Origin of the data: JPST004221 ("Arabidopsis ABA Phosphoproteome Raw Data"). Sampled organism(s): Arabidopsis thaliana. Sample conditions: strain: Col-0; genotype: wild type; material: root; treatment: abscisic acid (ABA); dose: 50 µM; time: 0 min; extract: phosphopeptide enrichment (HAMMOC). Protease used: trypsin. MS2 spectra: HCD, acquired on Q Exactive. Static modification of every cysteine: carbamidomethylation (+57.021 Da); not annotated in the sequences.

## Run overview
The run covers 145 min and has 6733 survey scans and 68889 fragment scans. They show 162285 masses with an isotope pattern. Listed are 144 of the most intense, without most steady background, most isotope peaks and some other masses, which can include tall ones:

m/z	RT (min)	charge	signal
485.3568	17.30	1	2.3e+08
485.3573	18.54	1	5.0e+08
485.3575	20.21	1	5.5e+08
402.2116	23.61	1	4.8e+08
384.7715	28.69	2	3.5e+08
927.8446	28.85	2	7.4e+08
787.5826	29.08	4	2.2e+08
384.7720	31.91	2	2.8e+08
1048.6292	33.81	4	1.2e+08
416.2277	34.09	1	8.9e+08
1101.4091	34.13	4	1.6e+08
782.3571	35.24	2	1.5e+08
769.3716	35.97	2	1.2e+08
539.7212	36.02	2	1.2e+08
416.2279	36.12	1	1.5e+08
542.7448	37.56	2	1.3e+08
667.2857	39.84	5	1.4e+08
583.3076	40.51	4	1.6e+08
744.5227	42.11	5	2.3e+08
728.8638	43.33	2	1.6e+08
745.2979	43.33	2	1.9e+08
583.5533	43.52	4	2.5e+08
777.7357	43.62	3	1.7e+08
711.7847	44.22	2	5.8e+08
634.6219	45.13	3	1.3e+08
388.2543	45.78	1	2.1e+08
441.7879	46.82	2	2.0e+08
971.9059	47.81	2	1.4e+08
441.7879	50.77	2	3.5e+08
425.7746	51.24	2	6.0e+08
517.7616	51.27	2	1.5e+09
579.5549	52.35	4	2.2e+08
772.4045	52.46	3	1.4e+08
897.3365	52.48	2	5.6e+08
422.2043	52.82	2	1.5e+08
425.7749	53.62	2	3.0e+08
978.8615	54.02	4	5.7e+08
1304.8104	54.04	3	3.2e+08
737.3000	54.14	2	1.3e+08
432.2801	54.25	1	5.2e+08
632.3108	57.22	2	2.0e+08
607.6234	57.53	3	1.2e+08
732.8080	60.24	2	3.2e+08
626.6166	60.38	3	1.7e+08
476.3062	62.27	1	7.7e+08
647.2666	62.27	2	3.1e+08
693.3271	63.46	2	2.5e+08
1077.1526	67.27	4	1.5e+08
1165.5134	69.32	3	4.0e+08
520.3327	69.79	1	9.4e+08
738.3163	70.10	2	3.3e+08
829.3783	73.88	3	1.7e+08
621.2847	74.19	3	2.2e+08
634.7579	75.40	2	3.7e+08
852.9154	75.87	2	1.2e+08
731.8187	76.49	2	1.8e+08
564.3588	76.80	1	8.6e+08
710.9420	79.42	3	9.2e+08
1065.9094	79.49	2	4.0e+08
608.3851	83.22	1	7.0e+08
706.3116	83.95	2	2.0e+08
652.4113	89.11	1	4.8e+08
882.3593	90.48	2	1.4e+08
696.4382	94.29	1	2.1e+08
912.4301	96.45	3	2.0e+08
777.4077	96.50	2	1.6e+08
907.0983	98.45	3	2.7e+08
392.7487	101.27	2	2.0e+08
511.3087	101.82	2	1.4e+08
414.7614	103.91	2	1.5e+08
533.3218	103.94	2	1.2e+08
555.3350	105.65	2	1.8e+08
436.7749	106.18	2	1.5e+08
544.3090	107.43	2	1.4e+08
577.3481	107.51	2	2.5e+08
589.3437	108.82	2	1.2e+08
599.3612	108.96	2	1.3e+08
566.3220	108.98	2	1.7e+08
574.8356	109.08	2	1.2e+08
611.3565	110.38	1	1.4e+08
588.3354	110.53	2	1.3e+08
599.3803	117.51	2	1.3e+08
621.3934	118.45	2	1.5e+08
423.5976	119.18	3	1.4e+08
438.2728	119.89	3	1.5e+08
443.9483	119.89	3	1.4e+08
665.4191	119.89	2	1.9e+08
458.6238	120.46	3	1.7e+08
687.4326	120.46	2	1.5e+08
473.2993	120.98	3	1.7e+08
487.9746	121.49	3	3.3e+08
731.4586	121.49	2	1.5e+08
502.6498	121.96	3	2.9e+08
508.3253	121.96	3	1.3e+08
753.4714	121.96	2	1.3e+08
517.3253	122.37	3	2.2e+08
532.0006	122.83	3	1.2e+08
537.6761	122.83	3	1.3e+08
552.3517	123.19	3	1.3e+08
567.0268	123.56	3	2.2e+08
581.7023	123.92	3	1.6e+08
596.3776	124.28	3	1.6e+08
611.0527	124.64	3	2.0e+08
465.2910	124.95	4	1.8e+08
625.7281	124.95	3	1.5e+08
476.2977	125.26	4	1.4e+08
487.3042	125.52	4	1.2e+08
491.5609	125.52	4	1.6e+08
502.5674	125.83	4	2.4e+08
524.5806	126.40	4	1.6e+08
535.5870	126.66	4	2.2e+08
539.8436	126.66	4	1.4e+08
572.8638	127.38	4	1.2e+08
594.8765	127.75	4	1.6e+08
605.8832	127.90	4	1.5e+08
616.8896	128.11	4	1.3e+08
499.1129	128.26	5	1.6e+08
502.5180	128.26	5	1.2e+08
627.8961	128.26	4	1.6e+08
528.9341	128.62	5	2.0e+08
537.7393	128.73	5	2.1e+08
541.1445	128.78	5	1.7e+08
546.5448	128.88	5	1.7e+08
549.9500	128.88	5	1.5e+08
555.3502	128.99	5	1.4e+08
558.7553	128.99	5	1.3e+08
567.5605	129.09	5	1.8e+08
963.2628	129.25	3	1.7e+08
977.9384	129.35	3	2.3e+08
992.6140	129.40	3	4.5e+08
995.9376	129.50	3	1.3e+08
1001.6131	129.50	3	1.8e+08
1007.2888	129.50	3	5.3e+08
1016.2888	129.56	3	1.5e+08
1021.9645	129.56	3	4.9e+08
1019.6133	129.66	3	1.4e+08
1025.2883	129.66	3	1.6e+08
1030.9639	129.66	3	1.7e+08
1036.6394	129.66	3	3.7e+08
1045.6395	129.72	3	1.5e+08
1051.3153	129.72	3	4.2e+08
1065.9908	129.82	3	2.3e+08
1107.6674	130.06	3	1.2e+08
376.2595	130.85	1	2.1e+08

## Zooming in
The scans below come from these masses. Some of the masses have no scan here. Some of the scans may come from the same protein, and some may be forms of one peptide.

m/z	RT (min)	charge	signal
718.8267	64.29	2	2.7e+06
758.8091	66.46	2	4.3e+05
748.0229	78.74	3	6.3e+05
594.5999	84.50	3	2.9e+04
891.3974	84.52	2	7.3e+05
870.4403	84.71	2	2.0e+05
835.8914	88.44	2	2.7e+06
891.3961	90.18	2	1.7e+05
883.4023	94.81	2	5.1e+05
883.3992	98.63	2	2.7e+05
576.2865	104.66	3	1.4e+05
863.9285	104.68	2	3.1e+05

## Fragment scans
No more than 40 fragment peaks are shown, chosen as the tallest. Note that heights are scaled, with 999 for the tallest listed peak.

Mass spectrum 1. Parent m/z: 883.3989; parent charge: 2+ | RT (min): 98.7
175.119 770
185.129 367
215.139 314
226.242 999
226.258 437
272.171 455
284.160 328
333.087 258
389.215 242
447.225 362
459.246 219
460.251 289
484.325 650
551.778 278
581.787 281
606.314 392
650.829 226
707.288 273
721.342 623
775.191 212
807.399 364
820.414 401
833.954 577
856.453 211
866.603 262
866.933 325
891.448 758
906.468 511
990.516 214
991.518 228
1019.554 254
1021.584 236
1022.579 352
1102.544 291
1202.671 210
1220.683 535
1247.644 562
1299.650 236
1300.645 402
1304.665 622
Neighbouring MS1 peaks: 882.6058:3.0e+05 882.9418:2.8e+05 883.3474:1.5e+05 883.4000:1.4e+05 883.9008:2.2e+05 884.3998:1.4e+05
Sequences that fit: {"DGCEGPMIVEAFAGQGK": "99%"}
From: Protein DUF642 L-GALACTONO-1,4-LACTONE-RESPONSIVE GENE 1 (DGR1, Q9SSB7)
Peak assignments:
y(13): 1304.665
y(12): 1247.644
y(9): 906.468
y(8): 807.399
y(5): 460.251
b(3): 333.087
y(10): 1019.554
y(4): 389.215

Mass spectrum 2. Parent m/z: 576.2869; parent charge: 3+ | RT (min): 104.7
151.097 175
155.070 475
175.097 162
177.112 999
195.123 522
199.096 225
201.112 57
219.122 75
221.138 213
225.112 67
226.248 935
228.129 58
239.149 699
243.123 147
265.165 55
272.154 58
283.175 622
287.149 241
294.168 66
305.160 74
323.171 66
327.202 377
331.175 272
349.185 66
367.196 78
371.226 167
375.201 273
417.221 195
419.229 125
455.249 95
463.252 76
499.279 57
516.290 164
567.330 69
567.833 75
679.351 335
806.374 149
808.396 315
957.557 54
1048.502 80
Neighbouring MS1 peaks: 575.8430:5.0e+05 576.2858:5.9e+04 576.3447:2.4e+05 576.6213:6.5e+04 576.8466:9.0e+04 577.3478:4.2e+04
Sequences that fit: {"YPDVPSFLEYVQNR": "90%"}
From: Ubiquitin C-terminal hydrolase 13 (UBP13, Q84WU2)
Peak assignments:
y(5): 679.351
y(6): 808.396
y(3): 417.221
y(4): 516.290
b(7): 806.374
b(9): 1048.502

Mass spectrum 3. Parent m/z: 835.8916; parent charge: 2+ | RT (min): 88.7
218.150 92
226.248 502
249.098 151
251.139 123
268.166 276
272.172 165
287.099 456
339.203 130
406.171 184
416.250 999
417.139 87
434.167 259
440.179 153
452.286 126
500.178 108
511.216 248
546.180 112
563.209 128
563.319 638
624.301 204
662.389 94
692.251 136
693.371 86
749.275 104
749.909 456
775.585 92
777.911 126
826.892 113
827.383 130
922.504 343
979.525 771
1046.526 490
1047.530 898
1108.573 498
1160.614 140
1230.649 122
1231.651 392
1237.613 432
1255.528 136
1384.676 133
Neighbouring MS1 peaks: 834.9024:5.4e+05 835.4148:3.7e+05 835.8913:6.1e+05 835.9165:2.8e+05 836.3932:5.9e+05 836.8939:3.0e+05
Sequences that fit: {"N[+0.9840]GNFEEGPYVFPTAK": "90%", "NGN[+0.9840]FEEGPYVFPTAK": "10%"}
Positional isomers that this scan does not fully resolve.
From: Protein DUF642 L-GALACTONO-1,4-LACTONE-RESPONSIVE GENE 1 (DGR1, Q9SSB7)
Peak assignments, taking the likeliest candidate:
y(4): 416.250
y(9): 979.525
y(5): 563.319
y(10): 1108.573
b(3): 287.099
y(11): 1237.613
y(8): 922.504
b(4): 434.167
a(4): 406.171
b(6): 692.251
b(11): 1255.528
y(12): 1384.676
precursor-NH3++: 827.383
b(5): 563.209
precursor-H2O++: 826.892
b(5)-NH3: 546.180
b(7): 749.275
y(6): 662.389
y(2): 218.150
b(4)-NH3: 417.139

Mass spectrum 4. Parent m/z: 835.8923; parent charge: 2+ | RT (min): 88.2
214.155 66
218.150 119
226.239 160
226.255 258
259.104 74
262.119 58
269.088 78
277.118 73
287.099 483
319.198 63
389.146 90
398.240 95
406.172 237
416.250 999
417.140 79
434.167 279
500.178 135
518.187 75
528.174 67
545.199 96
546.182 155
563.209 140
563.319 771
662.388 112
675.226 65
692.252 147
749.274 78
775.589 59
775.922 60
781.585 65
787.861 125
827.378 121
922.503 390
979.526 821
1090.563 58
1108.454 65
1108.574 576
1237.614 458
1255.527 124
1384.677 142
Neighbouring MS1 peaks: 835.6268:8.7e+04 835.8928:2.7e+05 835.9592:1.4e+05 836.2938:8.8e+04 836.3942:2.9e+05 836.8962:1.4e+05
The same precursor as scan 3 and at about the same time. Shared peaks include scan 3's y(4), y(5), y(6), y(8), y(9), y(10), y(11) and y(12).
Sequences that fit: {"N[+0.9840]GNFEEGPYVFPTAK": "90%", "NGN[+0.9840]FEEGPYVFPTAK": "5%"}
Positional isomers that this scan does not fully resolve.
From: Protein DUF642 L-GALACTONO-1,4-LACTONE-RESPONSIVE GENE 1 (DGR1, Q9SSB7)
Peak assignments, taking the likeliest candidate:
y(4): 416.250
y(9): 979.526
y(5): 563.319
y(10): 1108.574
b(3): 287.099
y(11): 1237.614
y(8): 922.503
b(4): 434.167
a(4): 406.172
b(5)-NH3: 546.182
b(6): 692.252
y(12): 1384.677
b(5): 563.209
b(11): 1255.527
precursor-NH3++: 827.378
y(2): 218.150
y(6): 662.388
b(5)-H2O: 545.199
y(4)-H2O: 398.240
b(4)-NH3: 417.140
b(3)-H2O: 269.088
b(7): 749.274
a(3): 259.104
internal FE: 277.118
b(10): 1108.454
b(6)-NH3: 675.226
y(3): 319.198
y(10)-H2O: 1090.563
internal NF: 262.119

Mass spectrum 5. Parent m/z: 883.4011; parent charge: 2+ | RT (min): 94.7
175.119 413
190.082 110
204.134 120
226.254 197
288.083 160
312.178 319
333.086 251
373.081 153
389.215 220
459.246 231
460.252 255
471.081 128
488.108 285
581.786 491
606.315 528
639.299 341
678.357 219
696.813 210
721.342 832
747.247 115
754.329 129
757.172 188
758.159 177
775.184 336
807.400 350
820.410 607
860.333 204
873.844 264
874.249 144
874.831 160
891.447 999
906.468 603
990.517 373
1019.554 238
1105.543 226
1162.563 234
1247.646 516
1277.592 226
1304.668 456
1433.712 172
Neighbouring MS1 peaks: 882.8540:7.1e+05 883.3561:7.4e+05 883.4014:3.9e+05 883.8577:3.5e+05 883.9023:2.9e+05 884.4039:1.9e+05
Same precursor as scan 1, but 4 min earlier. Recurring here: scan 1's b(3), y(4), y(5), y(8), y(9), y(10), y(12) and y(13).
Sequences that fit: {"DGCEGPMIVEAFAGQGK": "99%"}
From: Protein DUF642 L-GALACTONO-1,4-LACTONE-RESPONSIVE GENE 1 (DGR1, Q9SSB7)
Peak assignments:
y(9): 906.468
y(12): 1247.646
y(13): 1304.668
y(8): 807.400
y(5): 460.252
b(3): 333.086
y(10): 1019.554
y(4): 389.215
y(7): 678.357
b(8): 860.333
y(14): 1433.712
y(2): 204.134
b(7): 747.247

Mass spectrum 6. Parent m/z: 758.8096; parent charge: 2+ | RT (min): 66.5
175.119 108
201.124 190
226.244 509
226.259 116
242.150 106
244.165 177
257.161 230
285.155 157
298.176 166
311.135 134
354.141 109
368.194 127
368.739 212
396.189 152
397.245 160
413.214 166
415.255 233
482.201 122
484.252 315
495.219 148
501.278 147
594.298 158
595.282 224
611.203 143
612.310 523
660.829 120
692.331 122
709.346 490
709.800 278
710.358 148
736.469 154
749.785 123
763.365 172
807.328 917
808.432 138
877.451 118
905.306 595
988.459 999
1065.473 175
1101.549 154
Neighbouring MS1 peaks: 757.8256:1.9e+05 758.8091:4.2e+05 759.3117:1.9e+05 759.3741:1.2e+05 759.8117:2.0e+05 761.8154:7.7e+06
Sequences that fit: {"GGGLQAQPVES[+79.9663]NS[+79.9663]L": "90%"}
From: PUB 62/63 C-terminal domain-containing protein (Q9LT19)
Peak assignments:
y(7)-H3PO4: 807.328
y(7): 905.306
b(7): 612.310
b(6): 484.252
a(4): 257.161
b(7)-NH3: 595.282
y(2)-H3PO4: 201.124
b(5): 413.214
b(7)-H2O: 594.298
b(4): 285.155
b(5)-NH3: 396.189
y(5)-H3PO4: 611.203
b(9): 808.432
b(8)-NH3: 692.331

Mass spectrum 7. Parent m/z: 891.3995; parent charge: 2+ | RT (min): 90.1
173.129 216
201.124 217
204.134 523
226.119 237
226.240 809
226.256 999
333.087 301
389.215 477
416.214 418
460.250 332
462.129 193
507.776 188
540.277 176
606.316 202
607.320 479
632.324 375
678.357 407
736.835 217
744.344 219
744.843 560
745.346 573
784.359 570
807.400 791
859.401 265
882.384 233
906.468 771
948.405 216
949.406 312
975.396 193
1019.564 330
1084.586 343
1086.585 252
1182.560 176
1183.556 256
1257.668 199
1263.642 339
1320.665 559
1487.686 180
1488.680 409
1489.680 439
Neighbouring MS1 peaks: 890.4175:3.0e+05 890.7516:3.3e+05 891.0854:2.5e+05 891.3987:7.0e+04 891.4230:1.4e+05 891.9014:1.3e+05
Compared with scan 5, the neutral mass is about 16.00 Da heavier. Recurring here: scan 5's b(3), y(2), y(4), y(5), y(7), y(8) and y(9). Shifted by that mass: that scan's y(12) to 1263.642, y(13) to 1320.665.
Sequences that fit: {"DGCEGPM[+15.9949]IVEAFAGQGK": "99%"}
From: Protein DUF642 L-GALACTONO-1,4-LACTONE-RESPONSIVE GENE 1 (DGR1, Q9SSB7)
Peak assignments:
y(8): 807.400
y(9): 906.468
y(13): 1320.665
y(2): 204.134
y(6): 607.320
y(4): 389.215
y(7): 678.357
y(12)++: 632.324
y(12): 1263.642
y(5): 460.250
b(3): 333.087
precursor-CH4SO++: 859.401
precursor-H2O++: 882.384
b(4): 462.129
b(9): 975.396

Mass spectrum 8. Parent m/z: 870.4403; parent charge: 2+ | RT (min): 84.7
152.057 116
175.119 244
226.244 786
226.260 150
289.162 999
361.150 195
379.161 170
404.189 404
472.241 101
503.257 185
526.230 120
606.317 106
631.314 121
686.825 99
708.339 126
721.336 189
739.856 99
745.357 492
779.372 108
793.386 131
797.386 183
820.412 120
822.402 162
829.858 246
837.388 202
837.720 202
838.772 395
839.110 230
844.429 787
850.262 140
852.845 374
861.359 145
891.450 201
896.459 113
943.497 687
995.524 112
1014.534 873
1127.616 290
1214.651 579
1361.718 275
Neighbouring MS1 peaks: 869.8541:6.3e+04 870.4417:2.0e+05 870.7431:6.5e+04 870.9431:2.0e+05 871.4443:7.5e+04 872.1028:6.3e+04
Sequences that fit: {"YSQFSLAVVNQVN[+0.9840]NR": "95%"}
From: Ubiquitin C-terminal hydrolase 13 (UBP13, Q84WU2)
Peak assignments:
y(2): 289.162
y(9): 1014.534
y(7): 844.429
y(8): 943.497
y(11): 1214.651
y(6): 745.357
y(3): 404.189
y(10): 1127.616
y(12): 1361.718
y(1): 175.119
b(3)-H2O: 361.150
y(4): 503.257
b(7): 797.386
b(3): 379.161
b(6)-H2O: 708.339
y(5): 631.314
b(4): 526.230
b(8): 896.459
b(9): 995.524
b(7)-H2O: 779.372

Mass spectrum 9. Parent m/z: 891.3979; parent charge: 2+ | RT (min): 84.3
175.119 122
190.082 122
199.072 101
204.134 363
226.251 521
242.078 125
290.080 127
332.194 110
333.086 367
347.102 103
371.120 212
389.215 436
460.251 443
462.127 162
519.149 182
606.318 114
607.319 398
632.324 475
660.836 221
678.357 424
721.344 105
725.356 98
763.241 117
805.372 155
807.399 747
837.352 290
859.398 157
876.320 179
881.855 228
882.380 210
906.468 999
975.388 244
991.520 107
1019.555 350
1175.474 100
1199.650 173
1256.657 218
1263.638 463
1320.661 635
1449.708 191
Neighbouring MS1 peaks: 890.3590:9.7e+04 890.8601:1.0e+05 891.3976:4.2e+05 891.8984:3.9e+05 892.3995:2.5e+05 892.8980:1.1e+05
The same precursor as scan 7, but 6 min earlier. Shared peaks include that scan's y(5), y(6), y(7), y(8), y(9), y(12), y(12)++ and y(13).
Sequences that fit: {"DGCEGPM[+15.9949]IVEAFAGQGK": "99%"}
From: Protein DUF642 L-GALACTONO-1,4-LACTONE-RESPONSIVE GENE 1 (DGR1, Q9SSB7)
Peak assignments:
y(9): 906.468
y(8): 807.399
y(13): 1320.661
y(12)++: 632.324
y(12): 1263.638
y(5): 460.251
y(4): 389.215
y(7): 678.357
y(6): 607.319
b(3): 333.086
y(2): 204.134
y(10): 1019.555
b(9): 975.388
y(13)++: 660.836
y(13)-CH4SO: 1256.657
y(14): 1449.708
b(5): 519.149
b(8): 876.320
b(4): 462.127
precursor-CH4SO++: 859.398
y(15)++: 805.372
internal CE: 290.080
b(7): 763.241
y(3): 332.194
internal GCE: 347.102
b(11): 1175.474
y(14)++: 725.356

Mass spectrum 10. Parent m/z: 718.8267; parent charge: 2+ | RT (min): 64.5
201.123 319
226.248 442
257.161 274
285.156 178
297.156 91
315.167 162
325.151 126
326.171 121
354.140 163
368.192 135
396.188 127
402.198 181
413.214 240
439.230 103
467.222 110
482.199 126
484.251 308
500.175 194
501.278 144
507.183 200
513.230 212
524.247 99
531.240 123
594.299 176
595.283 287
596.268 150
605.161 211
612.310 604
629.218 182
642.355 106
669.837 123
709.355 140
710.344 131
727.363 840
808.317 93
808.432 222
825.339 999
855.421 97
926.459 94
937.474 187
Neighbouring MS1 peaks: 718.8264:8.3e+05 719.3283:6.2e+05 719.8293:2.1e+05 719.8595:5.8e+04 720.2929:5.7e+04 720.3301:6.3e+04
Compared with scan 6, this peptide measures about 79.97 Da lighter. Recurring here: that scan's b(4), b(5), b(6), b(7) and b(9). Moved by the same mass: that scan's y(7) to 825.339.
Sequences that fit: {"GGGLQAQPVESNS[+79.9663]L": "85%", "GGGLQAQPVES[+79.9663]NSL": "15%"}
Positional isomers that this scan does not fully resolve.
From: PUB 62/63 C-terminal domain-containing protein (Q9LT19)
Peak assignments, taking the likeliest candidate:
y(7): 825.339
y(7)-H3PO4: 727.363
b(7): 612.310
y(2)-H3PO4: 201.123
b(6): 484.251
b(7)-NH3: 595.283
a(4): 257.161
b(5): 413.214
b(9): 808.432
y(4): 500.175
b(10): 937.474
y(5): 629.218
y(4)-H3PO4: 402.198
b(4): 285.156
b(7)-H2O: 594.299
y(3)-H3PO4: 315.167
b(5)-NH3: 396.188
y(5)-H3PO4: 531.240
precursor-H3PO4++: 669.837
internal PVE: 326.171
b(6)-NH3: 467.222
y(8)-H3PO4: 855.421
y(9)-H3PO4: 926.459
y(7)-NH3: 808.317
internal AQP: 297.156

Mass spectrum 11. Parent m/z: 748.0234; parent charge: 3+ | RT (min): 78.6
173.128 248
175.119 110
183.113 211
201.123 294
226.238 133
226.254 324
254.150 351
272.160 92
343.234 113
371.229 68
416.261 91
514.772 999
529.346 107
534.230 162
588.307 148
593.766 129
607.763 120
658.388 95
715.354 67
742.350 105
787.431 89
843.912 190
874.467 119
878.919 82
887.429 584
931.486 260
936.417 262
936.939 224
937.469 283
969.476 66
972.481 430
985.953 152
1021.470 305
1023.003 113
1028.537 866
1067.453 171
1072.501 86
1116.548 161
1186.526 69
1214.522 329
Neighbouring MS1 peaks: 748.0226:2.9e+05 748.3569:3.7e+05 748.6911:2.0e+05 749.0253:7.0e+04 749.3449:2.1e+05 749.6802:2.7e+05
Sequences that fit: {"VTAVSGS[+79.9663]RDNFPGSEELLQR": "98%"}
From: Casein kinase 1-like protein 1 (CKL1, P42158)
Peak assignments:
y(9)++: 514.772
y(9): 1028.537
y(16)-H3PO4++: 887.429
y(18)-H3PO4++: 972.481
b(3)-H2O: 254.150
b(11): 1214.522
y(18)++: 1021.470
b(2): 201.123
y(16)++: 936.417
y(8): 931.486
a(2): 173.128
b(2)-H2O: 183.113
y(15)-H3PO4++: 843.912
b(10): 1067.453
b(10)++: 534.230
b(11)-H3PO4: 1116.548
y(17)++: 985.953
y(10)++: 588.307
b(11)++: 607.763
y(7): 874.467
y(19)-H3PO4++: 1023.003
a(4): 343.234
y(1): 175.119
y(4): 529.346
precursor-NH3+++: 742.350
y(5): 658.388
b(3): 272.160
y(3): 416.261
y(6): 787.431
a(11): 1186.526
b(4): 371.229
b(10)-H3PO4: 969.476

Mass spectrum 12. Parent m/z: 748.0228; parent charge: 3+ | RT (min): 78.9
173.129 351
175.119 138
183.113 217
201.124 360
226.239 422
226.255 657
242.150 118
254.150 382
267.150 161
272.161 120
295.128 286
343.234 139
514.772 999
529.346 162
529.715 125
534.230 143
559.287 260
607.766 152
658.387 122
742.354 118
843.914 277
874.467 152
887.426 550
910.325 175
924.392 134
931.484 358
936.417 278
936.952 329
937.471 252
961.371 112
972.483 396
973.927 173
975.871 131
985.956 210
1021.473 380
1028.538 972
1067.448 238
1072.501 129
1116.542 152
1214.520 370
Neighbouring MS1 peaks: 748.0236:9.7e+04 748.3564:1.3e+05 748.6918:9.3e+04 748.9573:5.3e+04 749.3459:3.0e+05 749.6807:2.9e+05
Same precursor as scan 11 and at about the same time. Shared peaks include scan 11's y(5), y(7), y(8), y(9), y(9)++, y(16)++, y(17)++ and y(18)++.
Sequences that fit: {"VTAVSGS[+79.9663]RDNFPGSEELLQR": "95%"}
From: Casein kinase 1-like protein 1 (CKL1, P42158)
Peak assignments:
y(9)++: 514.772
y(9): 1028.538
y(16)-H3PO4++: 887.426
y(18)-H3PO4++: 972.483
b(3)-H2O: 254.150
y(18)++: 1021.473
b(11): 1214.520
b(2): 201.124
y(8): 931.484
a(2): 173.129
y(16)++: 936.417
y(15)-H3PO4++: 843.914
b(10): 1067.448
b(2)-H2O: 183.113
y(17)++: 985.956
y(4): 529.346
y(7): 874.467
b(11)++: 607.766
b(11)-H3PO4: 1116.542
b(10)++: 534.230
y(1): 175.119
y(5): 658.387
b(3): 272.161
internal LQ: 242.150

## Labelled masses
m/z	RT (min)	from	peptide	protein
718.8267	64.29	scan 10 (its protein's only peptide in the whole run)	GGGLQAQPVESNS[+79.9663]L (site uncertain)	PUB 62/63 C-terminal domain-containing protein (Q9LT19) (rests on one peptide)
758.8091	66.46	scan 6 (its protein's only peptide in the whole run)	GGGLQAQPVES[+79.9663]NS[+79.9663]L	PUB 62/63 C-terminal domain-containing protein (Q9LT19) (rests on one peptide)
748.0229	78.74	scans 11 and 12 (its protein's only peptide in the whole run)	VTAVSGS[+79.9663]RDNFPGSEELLQR	CKL1 (rests on one peptide)
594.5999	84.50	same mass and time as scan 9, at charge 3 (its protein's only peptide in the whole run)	DGCEGPM[+15.9949]IVEAFAGQGK	DGR1 (rests on one peptide)
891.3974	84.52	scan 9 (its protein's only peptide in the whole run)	DGCEGPM[+15.9949]IVEAFAGQGK	DGR1 (rests on one peptide)
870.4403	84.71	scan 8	YSQFSLAVVNQVN[+0.9840]NR	UBP13
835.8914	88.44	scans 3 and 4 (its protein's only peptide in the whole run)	N[+0.9840]GNFEEGPYVFPTAK (site uncertain)	DGR1 (rests on one peptide)
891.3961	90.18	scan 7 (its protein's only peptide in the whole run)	DGCEGPM[+15.9949]IVEAFAGQGK	DGR1 (rests on one peptide)
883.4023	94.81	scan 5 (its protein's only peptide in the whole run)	DGCEGPMIVEAFAGQGK	DGR1 (rests on one peptide)
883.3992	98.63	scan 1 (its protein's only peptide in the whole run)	DGCEGPMIVEAFAGQGK	DGR1 (rests on one peptide)
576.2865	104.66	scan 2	YPDVPSFLEYVQNR	UBP13
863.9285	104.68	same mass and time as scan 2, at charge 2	YPDVPSFLEYVQNR	UBP13

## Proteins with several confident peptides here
- Scans 1, 3, 4, 5, 7 and 9: 2 peptides of Protein DUF642 L-GALACTONO-1,4-LACTONE-RESPONSIVE GENE 1 (DGR1, Q9SSB7). These scans cover residues 199-213 and 290-306 of its 370 residues.
- Scans 2 and 8: 2 peptides of Ubiquitin C-terminal hydrolase 13 (UBP13, Q84WU2). These scans cover residues 116-130 and 787-800 of its 1115 residues.